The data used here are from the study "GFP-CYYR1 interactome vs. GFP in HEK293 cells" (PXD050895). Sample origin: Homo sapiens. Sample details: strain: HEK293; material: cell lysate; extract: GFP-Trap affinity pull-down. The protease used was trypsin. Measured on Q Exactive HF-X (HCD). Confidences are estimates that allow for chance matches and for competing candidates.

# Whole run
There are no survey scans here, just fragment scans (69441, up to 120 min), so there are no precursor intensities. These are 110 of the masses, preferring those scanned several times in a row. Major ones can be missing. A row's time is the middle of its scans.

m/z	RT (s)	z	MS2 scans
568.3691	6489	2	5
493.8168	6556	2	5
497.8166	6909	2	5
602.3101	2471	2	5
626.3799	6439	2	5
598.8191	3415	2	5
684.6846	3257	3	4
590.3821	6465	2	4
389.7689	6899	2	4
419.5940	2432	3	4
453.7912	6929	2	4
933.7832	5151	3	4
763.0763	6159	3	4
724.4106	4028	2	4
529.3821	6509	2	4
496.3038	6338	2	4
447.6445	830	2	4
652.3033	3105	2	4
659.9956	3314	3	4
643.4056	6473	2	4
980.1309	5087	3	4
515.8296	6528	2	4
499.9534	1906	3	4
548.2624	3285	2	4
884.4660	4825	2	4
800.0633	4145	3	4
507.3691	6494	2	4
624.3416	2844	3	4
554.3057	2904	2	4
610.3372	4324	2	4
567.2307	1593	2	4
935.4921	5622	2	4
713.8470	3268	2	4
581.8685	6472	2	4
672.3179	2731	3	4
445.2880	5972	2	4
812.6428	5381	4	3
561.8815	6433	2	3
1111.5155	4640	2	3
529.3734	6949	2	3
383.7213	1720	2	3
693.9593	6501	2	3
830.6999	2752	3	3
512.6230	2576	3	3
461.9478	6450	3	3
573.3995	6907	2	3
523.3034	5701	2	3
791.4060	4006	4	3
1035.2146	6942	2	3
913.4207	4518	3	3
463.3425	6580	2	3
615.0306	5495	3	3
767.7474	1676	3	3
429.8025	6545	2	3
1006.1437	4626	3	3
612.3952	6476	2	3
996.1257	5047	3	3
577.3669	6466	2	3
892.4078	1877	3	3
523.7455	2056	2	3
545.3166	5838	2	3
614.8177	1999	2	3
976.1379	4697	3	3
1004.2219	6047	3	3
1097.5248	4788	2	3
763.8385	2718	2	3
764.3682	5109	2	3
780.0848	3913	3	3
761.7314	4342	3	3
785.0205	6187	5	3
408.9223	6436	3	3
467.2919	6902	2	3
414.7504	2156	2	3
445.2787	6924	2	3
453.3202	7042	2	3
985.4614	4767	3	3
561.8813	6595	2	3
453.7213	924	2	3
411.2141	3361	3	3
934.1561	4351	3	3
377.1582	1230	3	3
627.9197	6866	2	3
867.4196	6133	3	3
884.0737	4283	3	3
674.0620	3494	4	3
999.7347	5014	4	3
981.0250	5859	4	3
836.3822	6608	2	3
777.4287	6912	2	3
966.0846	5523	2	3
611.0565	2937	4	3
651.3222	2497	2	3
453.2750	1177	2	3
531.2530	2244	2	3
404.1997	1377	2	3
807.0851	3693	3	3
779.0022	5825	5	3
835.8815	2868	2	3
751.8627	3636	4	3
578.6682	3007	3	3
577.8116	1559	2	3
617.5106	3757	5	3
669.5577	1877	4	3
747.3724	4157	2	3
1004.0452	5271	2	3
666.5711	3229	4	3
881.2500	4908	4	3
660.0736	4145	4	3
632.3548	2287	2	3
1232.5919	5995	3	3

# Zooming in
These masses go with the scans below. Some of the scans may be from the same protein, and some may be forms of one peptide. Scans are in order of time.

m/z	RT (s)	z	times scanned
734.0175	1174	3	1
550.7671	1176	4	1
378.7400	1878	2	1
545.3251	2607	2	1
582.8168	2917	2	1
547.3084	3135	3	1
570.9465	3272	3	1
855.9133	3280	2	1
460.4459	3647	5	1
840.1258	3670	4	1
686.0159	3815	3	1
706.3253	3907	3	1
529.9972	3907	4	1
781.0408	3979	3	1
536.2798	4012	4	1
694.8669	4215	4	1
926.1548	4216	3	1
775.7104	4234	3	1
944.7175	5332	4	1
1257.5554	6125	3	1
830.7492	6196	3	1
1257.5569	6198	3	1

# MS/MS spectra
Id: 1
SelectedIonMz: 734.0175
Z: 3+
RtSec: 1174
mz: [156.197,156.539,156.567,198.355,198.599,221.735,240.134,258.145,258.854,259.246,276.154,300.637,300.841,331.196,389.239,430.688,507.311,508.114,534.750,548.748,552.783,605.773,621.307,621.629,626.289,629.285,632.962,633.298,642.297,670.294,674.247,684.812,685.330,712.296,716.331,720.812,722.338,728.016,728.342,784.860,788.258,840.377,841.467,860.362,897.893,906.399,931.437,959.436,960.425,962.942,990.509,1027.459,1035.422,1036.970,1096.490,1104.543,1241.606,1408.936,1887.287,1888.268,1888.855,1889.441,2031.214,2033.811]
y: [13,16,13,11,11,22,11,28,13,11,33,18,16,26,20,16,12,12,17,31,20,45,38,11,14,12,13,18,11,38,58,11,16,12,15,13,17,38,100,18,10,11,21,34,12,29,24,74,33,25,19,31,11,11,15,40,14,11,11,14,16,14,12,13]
Candidate: NRTQEQCVHNETKNELEK (99%)
Source protein: Dynamin-like GTPase OPA1, mitochondrial (OPA1, O60313)
Fragment assignments:
728.342  parent-17^3
959.436  b8
605.773  b10^2
1104.543  y9
621.307  y10^2
670.294  b11^2
728.016  parent-18^3
860.362  b7
276.154  y2
1027.459  b17^2
548.748  b9^2
906.399  b15^2
258.145  y2-18
962.942  b16^2
931.437  a8
389.239  y3
552.783  y9^2
990.509  y8
784.860  b13^2
722.338  y12^2
430.688  b7^2
1096.490  b9
1241.606  y10
720.812  b12^2
897.893  b15-17^2
712.296  b12-17^2

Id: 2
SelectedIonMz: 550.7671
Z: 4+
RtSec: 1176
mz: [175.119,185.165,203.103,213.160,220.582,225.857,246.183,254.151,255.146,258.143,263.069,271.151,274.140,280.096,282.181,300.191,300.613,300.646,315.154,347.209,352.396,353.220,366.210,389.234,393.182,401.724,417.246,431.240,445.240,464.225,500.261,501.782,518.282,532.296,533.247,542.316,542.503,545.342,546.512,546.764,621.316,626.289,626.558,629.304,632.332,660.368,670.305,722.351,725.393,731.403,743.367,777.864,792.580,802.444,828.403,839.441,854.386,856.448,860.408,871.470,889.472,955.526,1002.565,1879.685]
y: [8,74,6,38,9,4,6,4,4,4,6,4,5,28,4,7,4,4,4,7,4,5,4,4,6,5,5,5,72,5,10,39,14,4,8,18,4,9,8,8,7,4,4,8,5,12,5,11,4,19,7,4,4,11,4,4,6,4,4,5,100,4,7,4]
Same neutral mass as scan 1, at another charge and at about the same time. The peaks in common include scan 1's b11^2, y3, y10^2 and y12^2.
Candidate: NRTQEQCVHNETKNELEK (90%)
Source protein: Dynamin-like GTPase OPA1, mitochondrial (OPA1, O60313)
Fragment assignments:
518.282  y4
722.351  y12^2
500.261  b4
546.512  parent-17^4
546.764  parent-17^4 M+1
629.304  b5
621.316  y10^2
431.240  y7^2
670.305  b11^2
632.332  y5
271.151  b2
258.143  y2-18
777.864  y13-17^2
254.151  y6^3
389.234  y3
315.154  b5^2
Likely interfering peptide: VLSAADKGNVK/2 at m/z 551.32, with b2 213.160, y2 246.183, b3 300.191, y4 417.246, y5 545.342, y6 660.368, y8 802.444, y9 889.472, b10 955.526, y10 1002.565

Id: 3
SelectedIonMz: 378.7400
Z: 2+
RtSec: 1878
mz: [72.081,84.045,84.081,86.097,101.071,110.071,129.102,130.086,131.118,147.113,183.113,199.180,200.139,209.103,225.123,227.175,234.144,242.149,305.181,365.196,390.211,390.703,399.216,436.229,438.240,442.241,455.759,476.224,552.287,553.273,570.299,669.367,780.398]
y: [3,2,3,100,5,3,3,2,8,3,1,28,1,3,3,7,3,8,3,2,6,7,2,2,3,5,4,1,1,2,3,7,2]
Candidate: LAQLVGR (55%)
Source protein: Sphingosine-1-phosphate phosphatase 1 (SGPP1, Q9BX95) (or a close relative), if the peptide is right
Fragment assignments:
86.097  L/I immonium
242.149  int(QL)
101.071  Q immonium
72.081  V immonium
84.045  Q-17 immonium

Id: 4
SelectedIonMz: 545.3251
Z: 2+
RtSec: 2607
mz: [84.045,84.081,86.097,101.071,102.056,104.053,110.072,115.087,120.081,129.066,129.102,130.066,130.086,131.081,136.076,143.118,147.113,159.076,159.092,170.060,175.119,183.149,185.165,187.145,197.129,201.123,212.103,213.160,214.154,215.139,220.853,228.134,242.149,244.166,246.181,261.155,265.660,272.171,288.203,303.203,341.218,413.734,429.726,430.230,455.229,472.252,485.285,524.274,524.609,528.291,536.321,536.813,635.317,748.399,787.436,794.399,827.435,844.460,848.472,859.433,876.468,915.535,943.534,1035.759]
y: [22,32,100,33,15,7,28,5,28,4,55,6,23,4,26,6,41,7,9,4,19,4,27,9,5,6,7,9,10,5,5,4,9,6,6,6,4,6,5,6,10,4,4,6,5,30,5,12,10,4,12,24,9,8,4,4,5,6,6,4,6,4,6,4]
Candidate: QLFRIEGVK (95%)
Source protein: NFU1 iron-sulfur cluster scaffold homolog, mitochondrial (NFU1, Q9UMS0)
Fragment assignments:
86.097  L/I immonium
129.102  y1-18
147.113  y1
101.071  a1
84.081  K-17 immonium
120.081  F immonium
536.813  parent-17^2
130.086  y1-17
84.045  E-18 immonium
102.056  E immonium
536.321  parent-18^2
214.154  a2
242.149  b2
844.460  b7
246.181  y2
943.534  b8
303.203  y3
827.435  b7-17
413.734  b7-18^2
915.535  a8
787.436  b6
528.291  b4-17

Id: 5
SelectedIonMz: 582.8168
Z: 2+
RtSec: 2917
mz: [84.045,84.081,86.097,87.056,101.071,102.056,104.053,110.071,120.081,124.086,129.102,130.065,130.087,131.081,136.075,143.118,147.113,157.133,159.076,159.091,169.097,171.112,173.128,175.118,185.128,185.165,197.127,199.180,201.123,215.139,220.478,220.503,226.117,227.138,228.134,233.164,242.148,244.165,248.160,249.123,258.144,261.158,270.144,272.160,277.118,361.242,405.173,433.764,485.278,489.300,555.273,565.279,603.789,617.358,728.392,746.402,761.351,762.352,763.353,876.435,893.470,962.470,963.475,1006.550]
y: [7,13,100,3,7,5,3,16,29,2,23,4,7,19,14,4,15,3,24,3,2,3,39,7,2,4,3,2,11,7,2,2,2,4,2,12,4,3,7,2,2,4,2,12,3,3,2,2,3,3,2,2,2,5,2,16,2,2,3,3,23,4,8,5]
Candidate: SALFEQQLTK (99%)
Source protein: Protein Bop (RTL10, Q7L3V2)
Fragment assignments:
86.097  L/I immonium
120.081  F immonium
159.076  b2
129.102  y1-18
893.470  y7
131.081  a2
746.402  y6
147.113  y1
84.081  K-17 immonium
272.160  b3
233.164  int(LF-28)
101.071  Q immonium
84.045  E-18 immonium
215.139  int(LT)
248.160  y2
130.087  y1-17
102.056  E immonium
617.358  y5
1006.550  y8
261.158  int(LF)
242.148  int(QL)
197.127  int(LT-18)
157.133  int(AL-28)
361.242  y3
876.435  y7-17
277.118  int(FE)
489.300  y4
244.165  a3
728.392  y6-18
185.128  int(AL)
405.173  int(FEQ)
249.123  int(FE-28)

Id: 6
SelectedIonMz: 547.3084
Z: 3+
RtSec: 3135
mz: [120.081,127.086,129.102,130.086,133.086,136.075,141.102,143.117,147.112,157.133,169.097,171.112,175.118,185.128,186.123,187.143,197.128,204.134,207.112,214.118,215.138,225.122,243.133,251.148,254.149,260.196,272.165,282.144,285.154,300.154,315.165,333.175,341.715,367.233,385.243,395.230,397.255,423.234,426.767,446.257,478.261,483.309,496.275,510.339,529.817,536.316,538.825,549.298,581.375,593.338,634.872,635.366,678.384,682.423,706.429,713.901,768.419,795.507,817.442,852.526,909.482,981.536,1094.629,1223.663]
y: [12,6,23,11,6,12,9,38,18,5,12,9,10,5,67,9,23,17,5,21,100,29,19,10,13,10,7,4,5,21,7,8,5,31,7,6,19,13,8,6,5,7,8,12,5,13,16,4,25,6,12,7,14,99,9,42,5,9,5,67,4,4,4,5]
Candidate: NVASPSRIQQIIEGK (99%)
Source protein: Dynamin-like GTPase OPA1, mitochondrial (OPA1, O60313)
Fragment assignments:
186.123  a2
713.901  y13^2
129.102  y1-18
214.118  b2
147.112  y1
204.134  y2
678.384  y12^2
634.872  y11^2
130.086  y1-17
333.175  y3
315.165  y3-18
446.257  y4
285.154  b3
Likely interfering peptide: ELGITALHIK/2 at m/z 547.83, with b2 243.133, y2 260.196, b3 300.154, y3 397.255, y4 510.339, y5 581.375, y6 682.423, y7 795.507, y8 852.526

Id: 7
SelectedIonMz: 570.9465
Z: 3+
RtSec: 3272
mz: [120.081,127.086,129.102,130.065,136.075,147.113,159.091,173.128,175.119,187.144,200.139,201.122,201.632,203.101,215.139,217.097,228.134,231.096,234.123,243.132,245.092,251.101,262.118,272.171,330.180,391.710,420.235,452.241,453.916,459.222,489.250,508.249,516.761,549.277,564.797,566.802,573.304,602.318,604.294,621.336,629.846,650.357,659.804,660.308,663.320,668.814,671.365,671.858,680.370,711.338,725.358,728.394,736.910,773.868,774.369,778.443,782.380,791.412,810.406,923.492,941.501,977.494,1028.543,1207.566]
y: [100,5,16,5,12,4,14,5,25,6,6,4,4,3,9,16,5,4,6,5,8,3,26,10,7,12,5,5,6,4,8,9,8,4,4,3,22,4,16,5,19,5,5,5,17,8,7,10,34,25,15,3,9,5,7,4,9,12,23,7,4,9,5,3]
Candidate: FNLETEWKNNYPR (99%)
Source protein: Dynamin-like GTPase OPA1, mitochondrial (OPA1, O60313)
Fragment assignments:
120.081  F immonium
262.118  b2
175.119  y1
663.320  y5
604.294  y9^2
725.358  y11^2
159.091  W immonium
791.412  y6
136.075  Y immonium
272.171  y2
977.494  y7
215.139  int(LE-28)
782.380  y12^2
489.250  y7^2
245.092  b2-17
668.814  y10^2
774.369  y12-17^2 M+1
200.139  int(NL-28)
234.123  a2
243.132  int(LE)
660.308  y10-17^2
773.868  y12-17^2
659.804  y10-18^2
228.134  int(NL)
549.277  y4
231.096  int(ET)
203.101  int(ET-28)

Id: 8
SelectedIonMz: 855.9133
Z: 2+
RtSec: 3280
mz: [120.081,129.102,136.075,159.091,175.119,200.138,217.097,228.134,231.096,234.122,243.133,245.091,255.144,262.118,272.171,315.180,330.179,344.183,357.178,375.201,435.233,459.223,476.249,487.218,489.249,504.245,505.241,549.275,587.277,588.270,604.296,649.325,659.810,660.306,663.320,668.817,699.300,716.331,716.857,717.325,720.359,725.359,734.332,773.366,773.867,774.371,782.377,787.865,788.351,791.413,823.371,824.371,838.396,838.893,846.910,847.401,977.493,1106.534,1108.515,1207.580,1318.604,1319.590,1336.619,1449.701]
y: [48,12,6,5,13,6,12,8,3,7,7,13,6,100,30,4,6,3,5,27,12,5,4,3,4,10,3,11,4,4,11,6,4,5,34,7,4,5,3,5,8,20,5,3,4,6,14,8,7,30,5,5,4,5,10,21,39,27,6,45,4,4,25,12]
The same neutral mass as scan 7, at another charge and at about the same time. The peaks in common include scan 7's y5, y6, y7, y7^2, y9^2, y10^2, y11^2 and y12^2.
Candidate: FNLETEWKNNYPR (99%)
Source protein: Dynamin-like GTPase OPA1, mitochondrial (OPA1, O60313)
Fragment assignments:
262.118  b2
120.081  F immonium
1207.580  y9
977.493  y7
663.320  y5
272.171  y2
791.413  y6
375.201  b3
1106.534  y8
1336.619  y10
847.401  parent-17^2
725.359  y11^2
782.377  y12^2
245.091  b2-17
175.119  y1
1449.701  y11
435.233  y3
604.296  y9^2
549.275  y4
846.910  parent-18^2
504.245  b4
228.134  int(NL)
243.133  int(LE)
668.817  y10^2
234.122  a2
255.144  y2-17
774.371  y12-17^2 M+1
136.075  Y immonium
200.138  int(NL-28)
357.178  int(NLE)
159.091  W immonium
660.306  y10-17^2
734.332  b6
315.180  int(WK)
587.277  b5-18
489.249  y7^2
1318.604  y10-18
588.270  b5-17
476.249  a4
773.867  y12-17^2
1319.590  y10-17
659.810  y10-18^2
487.218  b4-17
773.366  y12-18^2
344.183  int(LET)
231.096  int(ET)

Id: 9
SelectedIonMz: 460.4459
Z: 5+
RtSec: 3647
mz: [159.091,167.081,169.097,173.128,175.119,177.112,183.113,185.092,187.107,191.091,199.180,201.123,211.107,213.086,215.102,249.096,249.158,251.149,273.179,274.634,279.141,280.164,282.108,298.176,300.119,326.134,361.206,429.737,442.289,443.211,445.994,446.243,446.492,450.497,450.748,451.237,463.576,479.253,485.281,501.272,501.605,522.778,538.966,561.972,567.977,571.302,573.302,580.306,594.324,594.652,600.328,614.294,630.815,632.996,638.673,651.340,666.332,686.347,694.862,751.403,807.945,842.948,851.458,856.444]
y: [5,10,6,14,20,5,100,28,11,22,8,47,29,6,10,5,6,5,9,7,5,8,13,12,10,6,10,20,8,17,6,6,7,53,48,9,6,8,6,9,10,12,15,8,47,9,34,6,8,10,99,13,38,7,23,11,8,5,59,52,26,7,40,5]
Candidate: GVEVDPSLIKDTWHQVYRR (99%)
Source protein: Dynamin-like GTPase OPA1, mitochondrial (OPA1, O60313)
Fragment assignments:
183.113  int(SL-18)
600.328  y14^3
694.862  y10^2
751.403  y11^2
201.123  int(SL)
567.977  y13^3
851.458  y13^2
630.815  y9^2
573.302  y8^2
185.092  int(PS)
807.945  y12^2
638.673  y15^3
175.119  y1
429.737  y6^2
443.211  int(VEVD)
538.966  y12^3
173.128  int(SL-28)
282.108  int(DPS-18)
522.778  y7^2
298.176  int(PSL)
187.107  int(VD-28)
501.605  y11^3 M+1
215.102  int(VD)
361.206  y5^2
167.081  int(PS-18)
300.119  int(DPS)
501.272  y11^3
280.164  int(PSL-18)
842.948  y13-17^2
213.086  int(DP)
463.576  y10^3
686.347  y10-17^2
159.091  W immonium

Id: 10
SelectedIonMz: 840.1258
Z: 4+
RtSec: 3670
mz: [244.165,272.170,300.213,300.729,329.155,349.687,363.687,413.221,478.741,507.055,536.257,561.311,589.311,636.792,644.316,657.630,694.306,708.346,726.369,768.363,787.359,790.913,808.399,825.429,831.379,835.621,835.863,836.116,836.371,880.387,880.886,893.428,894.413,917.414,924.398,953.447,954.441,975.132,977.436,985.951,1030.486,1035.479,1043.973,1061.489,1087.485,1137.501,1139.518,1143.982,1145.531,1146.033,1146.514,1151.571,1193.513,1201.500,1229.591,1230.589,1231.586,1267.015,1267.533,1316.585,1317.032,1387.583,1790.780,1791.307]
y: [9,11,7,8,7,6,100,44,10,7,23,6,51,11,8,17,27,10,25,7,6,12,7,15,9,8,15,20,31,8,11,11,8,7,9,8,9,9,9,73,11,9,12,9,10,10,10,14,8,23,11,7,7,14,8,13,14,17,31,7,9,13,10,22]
Candidate: RGDFIHVMDNSDPNWWKGACHGQT[Dehydrated]GM[Oxidation]FPR (30%)
Source protein: Growth factor receptor-bound protein 2 (GRB2, P62993), if the peptide is right
Fragment assignments:
363.687  b6^2
985.951  b16^2
589.311  b5
413.221  b7^2
836.371  parent-17^4 M+2
694.306  b12^2
726.369  b6
536.257  b9^2
836.116  parent-17^4 M+1
1267.015  y22^2
657.630  b16^3
835.863  parent-17^4
825.429  b7
1201.500  y21^2
1143.982  y20^2
1387.583  b12
272.170  y2
880.886  y15^2 M+1
636.792  b11^2
708.346  b6-18
478.741  b8^2
977.436  b16-17^2
835.621  parent-18^4
880.387  y15^2
329.155  b3
808.399  b7-17
1316.585  y23^2
561.311  a5
787.359  y14^2

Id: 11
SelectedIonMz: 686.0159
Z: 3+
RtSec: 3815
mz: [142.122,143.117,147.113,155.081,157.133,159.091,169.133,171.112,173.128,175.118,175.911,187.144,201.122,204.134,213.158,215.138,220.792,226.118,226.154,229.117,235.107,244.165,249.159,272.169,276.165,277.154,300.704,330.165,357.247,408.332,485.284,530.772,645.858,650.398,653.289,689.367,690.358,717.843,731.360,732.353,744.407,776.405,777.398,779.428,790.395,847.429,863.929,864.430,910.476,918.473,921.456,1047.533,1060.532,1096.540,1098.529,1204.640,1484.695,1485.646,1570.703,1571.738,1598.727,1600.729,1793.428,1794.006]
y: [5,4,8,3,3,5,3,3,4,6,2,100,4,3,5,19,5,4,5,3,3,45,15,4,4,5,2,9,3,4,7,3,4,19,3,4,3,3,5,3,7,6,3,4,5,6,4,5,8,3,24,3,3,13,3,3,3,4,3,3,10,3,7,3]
Candidate: TIDFSSDLRQQSASYIPK (90%)
Source protein: Serine/threonine-protein kinase LATS1 (LATS1, O95835)
Fragment assignments:
187.144  a2
244.165  y2
921.456  y16^2
215.138  b2
249.159  int(YI-28)
330.165  b3
147.113  y1
790.395  y14^2
226.154  y2-18
277.154  int(YI)
864.430  y15^2 M+1
863.929  y15^2
645.858  y11^2
201.122  int(ID-28)
229.117  int(ID)
357.247  y3
235.107  int(FS)

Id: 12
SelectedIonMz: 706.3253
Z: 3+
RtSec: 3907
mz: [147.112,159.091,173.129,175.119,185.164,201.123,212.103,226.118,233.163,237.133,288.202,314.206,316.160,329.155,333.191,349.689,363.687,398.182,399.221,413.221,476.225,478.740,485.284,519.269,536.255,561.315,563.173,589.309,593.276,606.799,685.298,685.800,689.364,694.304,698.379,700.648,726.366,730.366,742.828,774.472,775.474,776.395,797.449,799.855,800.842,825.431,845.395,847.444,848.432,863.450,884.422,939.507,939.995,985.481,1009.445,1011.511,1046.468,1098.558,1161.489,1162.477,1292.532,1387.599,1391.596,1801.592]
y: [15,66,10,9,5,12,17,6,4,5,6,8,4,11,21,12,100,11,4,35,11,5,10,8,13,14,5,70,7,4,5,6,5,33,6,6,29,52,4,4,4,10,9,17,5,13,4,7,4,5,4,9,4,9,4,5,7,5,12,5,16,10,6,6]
Candidate: RGDFIHVMDNSDPNWWK (99%)
Source protein: Growth factor receptor-bound protein 2 (GRB2, P62993)
Fragment assignments:
363.687  b6^2
589.309  b5
159.091  W immonium
730.366  y5
413.221  b7^2
694.304  b12^2
726.366  b6
333.191  y2
212.103  int(PN)
799.855  b14^2
1292.532  y10
147.112  y1
561.315  a5
536.255  b9^2
825.431  b7
1161.489  y9
476.225  b4
398.182  int(PNW)
329.155  b3
1387.599  b12
519.269  y3
593.276  b10^2
1046.468  y8
685.800  b12-18^2 M+1
1391.596  y11
700.648  parent-17^3
478.740  b8^2
237.133  int(HV)
685.298  b12-18^2
742.828  b13^2
845.395  y6

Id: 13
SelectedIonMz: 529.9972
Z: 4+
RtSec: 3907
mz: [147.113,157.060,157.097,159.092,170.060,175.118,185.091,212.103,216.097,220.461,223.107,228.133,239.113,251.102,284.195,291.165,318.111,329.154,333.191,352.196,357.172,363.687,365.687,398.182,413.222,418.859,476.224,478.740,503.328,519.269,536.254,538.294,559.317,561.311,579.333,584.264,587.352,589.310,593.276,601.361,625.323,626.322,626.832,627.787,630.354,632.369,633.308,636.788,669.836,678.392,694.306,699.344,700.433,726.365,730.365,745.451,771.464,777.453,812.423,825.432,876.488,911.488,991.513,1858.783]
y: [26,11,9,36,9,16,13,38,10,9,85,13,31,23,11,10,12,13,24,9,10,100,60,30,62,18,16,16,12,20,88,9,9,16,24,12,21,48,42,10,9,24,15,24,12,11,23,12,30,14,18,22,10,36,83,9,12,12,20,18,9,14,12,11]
Same neutral mass as scan 12, at another charge and at about the same time. Recurring here: that scan's b8^2, b9^2, b10^2, b12^2, y1, y2, y3 and y5.
Candidate: RGDFIHVMDNSDPNWWK (99%)
Source protein: Growth factor receptor-bound protein 2 (GRB2, P62993)
Fragment assignments:
363.687  b6^2
536.254  b9^2
730.365  y5
413.222  b7^2
365.687  y5^2
589.310  b5
593.276  b10^2
212.103  int(PN)
159.092  W immonium
726.365  b6
398.182  int(PNW)
147.113  y1
627.787  b11-18^2
333.191  y2
633.308  y4
519.269  y3
825.432  b7
694.306  b12^2
561.311  a5
478.740  b8^2
476.224  b4
329.154  b3
636.788  b11^2
584.264  b10-18^2
357.172  y5-17^2

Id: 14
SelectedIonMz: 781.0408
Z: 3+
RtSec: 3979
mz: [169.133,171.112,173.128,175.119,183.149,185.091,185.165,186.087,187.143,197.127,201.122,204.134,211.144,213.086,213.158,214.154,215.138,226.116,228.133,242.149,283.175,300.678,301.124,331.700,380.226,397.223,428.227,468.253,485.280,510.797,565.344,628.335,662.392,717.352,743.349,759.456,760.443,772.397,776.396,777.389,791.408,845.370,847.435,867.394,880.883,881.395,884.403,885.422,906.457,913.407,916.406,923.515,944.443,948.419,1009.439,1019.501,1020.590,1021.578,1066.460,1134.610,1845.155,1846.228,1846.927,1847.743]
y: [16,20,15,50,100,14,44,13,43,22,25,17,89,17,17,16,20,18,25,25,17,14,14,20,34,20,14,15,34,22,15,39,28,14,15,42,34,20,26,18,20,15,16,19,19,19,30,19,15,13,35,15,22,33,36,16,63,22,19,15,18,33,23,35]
Candidate: IPIWAAANYANAHPWQQM[Oxidation]DK (90%)
Source protein: Protein Bop (RTL10, Q7L3V2)
Fragment assignments:
183.149  a2
211.144  b2
1009.439  y17^2
916.406  y16^2
948.419  y7
884.403  y16-64^2
397.223  int(PIW)
880.883  y15^2
743.349  y19^3
845.370  y14^2

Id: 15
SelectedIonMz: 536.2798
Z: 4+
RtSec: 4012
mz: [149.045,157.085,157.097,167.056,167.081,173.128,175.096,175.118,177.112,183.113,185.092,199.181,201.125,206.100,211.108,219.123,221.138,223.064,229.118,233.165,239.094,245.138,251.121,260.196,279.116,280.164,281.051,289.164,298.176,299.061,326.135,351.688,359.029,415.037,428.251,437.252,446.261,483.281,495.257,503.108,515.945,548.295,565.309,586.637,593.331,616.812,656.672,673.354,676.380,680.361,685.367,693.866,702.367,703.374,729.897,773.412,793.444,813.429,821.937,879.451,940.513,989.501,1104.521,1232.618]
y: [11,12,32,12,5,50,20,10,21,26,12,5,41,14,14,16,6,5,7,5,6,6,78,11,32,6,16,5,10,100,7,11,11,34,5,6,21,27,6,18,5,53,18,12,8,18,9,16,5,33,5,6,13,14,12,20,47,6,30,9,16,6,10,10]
Relative to scan 9, the neutral mass is about 156.10 Da lighter. Recurring here: that scan's y1. Moved by the same mass, divided by the ion's charge: scan 9's y6^2 to 351.688 (y5^2 here), y10^2 to 616.812 (y9^2 here), y11^2 to 673.354 (y10^2 here), y12^2 to 729.897 (y11^2 here), y13^2 to 773.412 (y12^2 here).
Candidate: GVEVDPSLIKDTWHQVYR (99%)
Source protein: Dynamin-like GTPase OPA1, mitochondrial (OPA1, O60313)
Fragment assignments:
548.295  y13^3
157.097  b2
821.937  y13^2
773.412  y12^2
565.309  y4
616.812  y9^2
673.354  y10^2
702.367  y5
729.897  y11^2
586.637  y14^3
351.688  y5^2
298.176  int(PSL)
1232.618  y9
175.118  y1
1104.521  y8
879.451  y14^2
656.672  b17^3
437.252  y3
813.429  y13-17^2
989.501  y7
280.164  int(PSL-18)
515.945  y12^3

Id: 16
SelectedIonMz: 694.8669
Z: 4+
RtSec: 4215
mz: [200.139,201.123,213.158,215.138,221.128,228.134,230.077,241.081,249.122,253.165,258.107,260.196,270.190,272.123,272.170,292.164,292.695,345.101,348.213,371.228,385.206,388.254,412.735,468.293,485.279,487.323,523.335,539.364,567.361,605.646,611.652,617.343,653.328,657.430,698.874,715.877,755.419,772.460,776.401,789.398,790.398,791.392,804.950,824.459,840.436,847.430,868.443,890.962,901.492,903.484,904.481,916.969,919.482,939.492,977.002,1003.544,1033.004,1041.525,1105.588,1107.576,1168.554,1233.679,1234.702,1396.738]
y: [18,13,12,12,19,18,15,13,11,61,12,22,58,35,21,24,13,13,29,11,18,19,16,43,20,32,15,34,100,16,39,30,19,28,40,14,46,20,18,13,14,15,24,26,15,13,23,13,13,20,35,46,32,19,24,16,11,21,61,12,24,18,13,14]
Candidate: IRPTVQEDGGDVIYKGFEDGIVQLK (99%)
Source protein: NFU1 iron-sulfur cluster scaffold homolog, mitochondrial (NFU1, Q9UMS0)
Fragment assignments:
567.361  b5
253.165  b2-17
1105.588  y10
270.190  b2
755.419  y13^2
468.293  b4
698.874  y12^2
272.123  int(GDV)
539.364  a5
487.323  y4
919.482  y17^2
617.343  y11^2
348.213  b6^2
657.430  y6
824.459  b7
292.164  int(YK)
1168.554  b11
804.950  y14^2
977.002  y18^2
260.196  y2
1041.525  y19^2
772.460  y7
388.254  y3
939.492  b8
200.139  int(VQ-28)
385.206  int(GDVI)
228.134  int(VQ)
1233.679  y11
412.735  b7^2
230.077  int(DGG)
1396.738  y12
901.492  y8
345.101  int(DGGD)
201.123  int(TV)
213.158  int(VI)
258.107  int(QE)
1033.004  y19-17^2
371.228  y3-17

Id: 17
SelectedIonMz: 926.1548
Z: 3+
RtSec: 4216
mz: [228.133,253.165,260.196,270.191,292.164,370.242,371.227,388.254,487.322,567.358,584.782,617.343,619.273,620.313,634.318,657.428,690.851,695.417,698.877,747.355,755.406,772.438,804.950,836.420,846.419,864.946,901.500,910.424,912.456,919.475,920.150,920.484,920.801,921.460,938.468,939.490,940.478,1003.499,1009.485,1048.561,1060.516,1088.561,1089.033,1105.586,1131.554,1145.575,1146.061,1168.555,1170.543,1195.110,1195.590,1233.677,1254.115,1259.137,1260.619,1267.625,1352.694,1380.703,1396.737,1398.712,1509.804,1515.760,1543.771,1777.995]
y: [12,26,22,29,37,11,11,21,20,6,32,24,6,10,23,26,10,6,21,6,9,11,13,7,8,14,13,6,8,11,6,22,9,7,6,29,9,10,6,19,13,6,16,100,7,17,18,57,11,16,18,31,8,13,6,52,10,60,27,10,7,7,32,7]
The same neutral mass as scan 16, at another charge and at about the same time. Recurring here: that scan's y10, y11, y11^2, y12, y12^2, y13^2, y14^2 and y17^2.
Candidate: IRPTVQEDGGDVIYKGFEDGIVQLK (99%)
Source protein: NFU1 iron-sulfur cluster scaffold homolog, mitochondrial (NFU1, Q9UMS0)
Fragment assignments:
1105.586  y10
1380.703  b13
1168.555  b11
1267.625  b12
292.164  int(YK)
1543.771  b14
584.782  b11^2
1233.677  y11
270.191  b2
939.490  b8
1396.737  y12
657.428  y6
253.165  b2-17
617.343  y11^2
634.318  b12^2
920.484  parent-17^3
260.196  y2
698.877  y12^2
388.254  y3
487.322  y4
1048.561  y9
1145.575  b21^2
1089.033  b20^2
1195.110  b22^2
864.946  b16^2
901.500  y8
804.950  y14^2
1259.137  b23^2
1060.516  b19^2
228.133  int(VQ)
919.475  y17^2
371.227  y3-17
370.242  y3-18
690.851  b13^2
755.406  y13^2
1254.115  y23^2
836.420  y23^3
567.358  b5
938.468  b17^2
695.417  b6
1088.561  y10-17
920.150  parent-18^3

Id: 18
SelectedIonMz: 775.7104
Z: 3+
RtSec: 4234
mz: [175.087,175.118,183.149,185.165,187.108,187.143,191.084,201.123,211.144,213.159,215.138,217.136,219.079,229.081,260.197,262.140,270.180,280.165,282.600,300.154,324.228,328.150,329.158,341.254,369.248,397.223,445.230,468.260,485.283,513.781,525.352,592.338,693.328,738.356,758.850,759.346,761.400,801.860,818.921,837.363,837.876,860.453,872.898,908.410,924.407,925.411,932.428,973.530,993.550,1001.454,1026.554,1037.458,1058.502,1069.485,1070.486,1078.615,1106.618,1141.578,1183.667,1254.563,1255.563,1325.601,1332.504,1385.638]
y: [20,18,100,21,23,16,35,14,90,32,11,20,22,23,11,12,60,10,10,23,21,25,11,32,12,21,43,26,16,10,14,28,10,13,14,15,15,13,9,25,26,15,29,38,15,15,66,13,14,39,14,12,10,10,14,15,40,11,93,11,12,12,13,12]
Relative to scan 14, this peptide measures about 15.99 Da lighter. Recurring here: scan 14's b2. Shifted by that mass, divided by the ion's charge: that scan's y7 to 932.428, y15^2 to 872.898, y16^2 to 908.410, y17^2 to 1001.454.
Candidate: IPIWAAANYANAHPWQQMDK (99%)
Source protein: Protein Bop (RTL10, Q7L3V2)
Fragment assignments:
183.149  a2
211.144  b2
932.428  y7
1001.454  y17^2
908.410  y16^2
872.898  y15^2
468.260  int(PIWA)
324.228  b3
397.223  int(PIW)
801.860  y13^2
262.140  y2
1325.601  y11
1255.563  y10 M+1
329.158  int(WAA)
1254.563  y10
1069.485  y8
Likely interfering peptide: VLGVPIIVQASQAEK/2 at m/z 776.46, with b2 213.159, b3 270.180, b4 369.248, y9 973.530, y11 1183.667

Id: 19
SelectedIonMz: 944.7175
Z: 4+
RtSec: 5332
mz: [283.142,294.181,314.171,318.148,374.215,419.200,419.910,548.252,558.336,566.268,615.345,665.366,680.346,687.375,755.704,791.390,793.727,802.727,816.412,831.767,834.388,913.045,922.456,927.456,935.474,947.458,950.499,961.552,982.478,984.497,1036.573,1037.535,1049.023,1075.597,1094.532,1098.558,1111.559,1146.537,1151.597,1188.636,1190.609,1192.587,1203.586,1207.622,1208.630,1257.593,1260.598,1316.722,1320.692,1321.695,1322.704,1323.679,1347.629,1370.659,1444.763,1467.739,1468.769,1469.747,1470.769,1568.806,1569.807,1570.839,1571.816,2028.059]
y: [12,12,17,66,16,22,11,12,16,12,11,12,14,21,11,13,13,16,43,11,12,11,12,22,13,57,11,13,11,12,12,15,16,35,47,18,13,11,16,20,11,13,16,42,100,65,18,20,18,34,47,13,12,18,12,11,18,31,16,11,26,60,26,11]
Candidate: VIQHNALEDRSISDKQQWDAAIYFMEEALQAR (90%)
Source protein: Dynamin-like GTPase OPA1, mitochondrial (OPA1, O60313)
Fragment assignments:
1257.593  y10
947.458  y8
1094.532  y9
816.412  y7
687.375  y6
1370.659  y11
314.171  int(ALE)
558.336  y5
1203.586  b21^2
802.727  b21^3
374.215  y3
680.346  b12-17^2

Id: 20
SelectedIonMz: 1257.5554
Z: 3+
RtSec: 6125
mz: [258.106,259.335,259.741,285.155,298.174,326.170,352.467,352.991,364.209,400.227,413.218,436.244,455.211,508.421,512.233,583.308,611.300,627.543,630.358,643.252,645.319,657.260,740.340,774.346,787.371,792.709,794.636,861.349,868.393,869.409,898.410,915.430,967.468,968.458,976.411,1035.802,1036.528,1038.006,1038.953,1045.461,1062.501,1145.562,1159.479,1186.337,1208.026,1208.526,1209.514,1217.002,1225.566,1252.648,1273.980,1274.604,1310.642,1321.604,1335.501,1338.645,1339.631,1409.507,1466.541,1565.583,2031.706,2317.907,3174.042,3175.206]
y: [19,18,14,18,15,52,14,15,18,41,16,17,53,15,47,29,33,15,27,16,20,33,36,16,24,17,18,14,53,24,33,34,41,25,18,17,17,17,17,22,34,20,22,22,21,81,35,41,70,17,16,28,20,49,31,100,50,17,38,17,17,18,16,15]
Candidate: NGIQNM[Oxidation]LQFYIPEVEGVEQVMDDESDEKEANSP (90%)
Source protein: NFU1 iron-sulfur cluster scaffold homolog, mitochondrial (NFU1, Q9UMS0)
Fragment assignments:
1338.645  b11
1208.526  b10-17
1225.566  b10
455.211  int(PEVE)
326.170  int(PEV)
1321.604  b11-17
512.233  int(PEVEG)
1217.002  y22^2
1466.541  y13
1062.501  b9
915.430  b8
898.410  b8-17
657.260  b6-17
611.300  int(PEVEGV)
1335.501  y12
787.371  b7
1045.461  b9-17
1159.479  y21-18^2
1208.026  y22-18^2
1310.642  a11
645.319  y6
285.155  b3
976.411  y9
413.218  b4

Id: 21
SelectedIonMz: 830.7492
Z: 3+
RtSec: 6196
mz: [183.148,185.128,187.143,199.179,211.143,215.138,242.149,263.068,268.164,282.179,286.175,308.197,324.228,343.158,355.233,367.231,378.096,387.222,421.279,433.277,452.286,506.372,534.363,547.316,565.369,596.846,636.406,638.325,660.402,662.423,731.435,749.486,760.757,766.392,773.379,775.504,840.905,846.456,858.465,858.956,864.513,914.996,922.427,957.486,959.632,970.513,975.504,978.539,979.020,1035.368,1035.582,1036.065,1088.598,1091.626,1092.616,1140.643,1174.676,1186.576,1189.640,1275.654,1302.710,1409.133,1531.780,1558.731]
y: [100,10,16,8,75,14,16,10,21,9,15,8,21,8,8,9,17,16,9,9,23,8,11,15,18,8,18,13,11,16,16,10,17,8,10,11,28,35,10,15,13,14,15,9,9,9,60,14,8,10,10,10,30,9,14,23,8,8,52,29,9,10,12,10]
Candidate: no reliable match

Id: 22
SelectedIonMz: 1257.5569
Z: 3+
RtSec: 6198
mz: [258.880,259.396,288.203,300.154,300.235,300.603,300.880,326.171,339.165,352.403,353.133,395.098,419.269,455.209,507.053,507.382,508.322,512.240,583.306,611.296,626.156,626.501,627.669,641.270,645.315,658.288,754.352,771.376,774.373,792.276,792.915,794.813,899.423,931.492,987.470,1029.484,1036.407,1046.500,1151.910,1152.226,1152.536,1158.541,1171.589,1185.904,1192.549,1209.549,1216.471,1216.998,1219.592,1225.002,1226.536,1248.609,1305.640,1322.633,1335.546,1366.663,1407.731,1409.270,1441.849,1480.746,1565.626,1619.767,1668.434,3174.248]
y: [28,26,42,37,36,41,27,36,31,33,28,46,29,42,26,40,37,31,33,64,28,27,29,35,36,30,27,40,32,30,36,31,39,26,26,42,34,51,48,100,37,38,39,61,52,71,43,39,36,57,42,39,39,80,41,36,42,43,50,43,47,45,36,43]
Candidate: NGIQNMLQFYIPEVEGVEQVM[Oxidation]DDESDEKEANSP (90%)
Source protein: NFU1 iron-sulfur cluster scaffold homolog, mitochondrial (NFU1, Q9UMS0)
Fragment assignments:
1322.633  b11
1209.549  b10
611.296  int(PEVEGV)
1225.002  y22^2
1192.549  b10-17
1046.500  b9
1216.471  y22-17^2
1029.484  b9-17
455.209  int(PEVE)
771.376  b7
899.423  b8
1305.640  b11-17
645.315  y6
326.171  int(PEV)
641.270  b6-17
774.373  y7
658.288  b6
754.352  b7-17

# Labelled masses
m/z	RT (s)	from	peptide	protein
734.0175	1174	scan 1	NRTQEQCVHNETKNELEK	OPA1
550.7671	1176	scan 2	NRTQEQCVHNETKNELEK	OPA1
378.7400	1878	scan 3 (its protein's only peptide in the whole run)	LAQLVGR (uncertain)	SGPP1 (or a close relative), if the peptide is right (rests on one peptide)
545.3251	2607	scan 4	QLFRIEGVK	NFU1
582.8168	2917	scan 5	SALFEQQLTK	RTL10
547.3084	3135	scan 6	NVASPSRIQQIIEGK	OPA1
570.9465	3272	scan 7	FNLETEWKNNYPR	OPA1
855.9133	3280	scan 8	FNLETEWKNNYPR	OPA1
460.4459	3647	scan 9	GVEVDPSLIKDTWHQVYRR	OPA1
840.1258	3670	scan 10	RGDFIHVMDNSDPNWWKGACHGQT[Dehydrated]GM[Oxidation]FPR (only a guess)	GRB2, if the peptide is right
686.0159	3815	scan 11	TIDFSSDLRQQSASYIPK	LATS1
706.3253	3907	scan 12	RGDFIHVMDNSDPNWWK	GRB2
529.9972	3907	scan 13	RGDFIHVMDNSDPNWWK	GRB2
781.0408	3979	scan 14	IPIWAAANYANAHPWQQM[Oxidation]DK	RTL10
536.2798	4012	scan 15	GVEVDPSLIKDTWHQVYR	OPA1
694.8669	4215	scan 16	IRPTVQEDGGDVIYKGFEDGIVQLK	NFU1
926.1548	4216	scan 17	IRPTVQEDGGDVIYKGFEDGIVQLK	NFU1
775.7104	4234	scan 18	IPIWAAANYANAHPWQQMDK	RTL10
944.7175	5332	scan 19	VIQHNALEDRSISDKQQWDAAIYFMEEALQAR	OPA1
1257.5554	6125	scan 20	NGIQNM[Oxidation]LQFYIPEVEGVEQVMDDESDEKEANSP	NFU1
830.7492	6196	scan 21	not assigned	-
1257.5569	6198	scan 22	NGIQNMLQFYIPEVEGVEQVM[Oxidation]DDESDEKEANSP	NFU1

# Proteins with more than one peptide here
- Scans 1, 2, 6, 7, 8, 9, 15 and 19: 6 peptides of Dynamin-like GTPase OPA1, mitochondrial (OPA1, O60313). These scans cover residues 475-489, 572-584, 724-755, 780-797 and 825-843 of its 960 residues.
- Scans 4, 16, 17, 20 and 22: 3 peptides of NFU1 iron-sulfur cluster scaffold homolog, mitochondrial (NFU1, Q9UMS0). These scans cover residues 102-110, 181-205 and 222-254 of its 254 residues.
- Scans 5, 14 and 18: 2 peptides of Protein Bop (RTL10, Q7L3V2). These scans cover residues 13-32 and 252-261 of its 364 residues.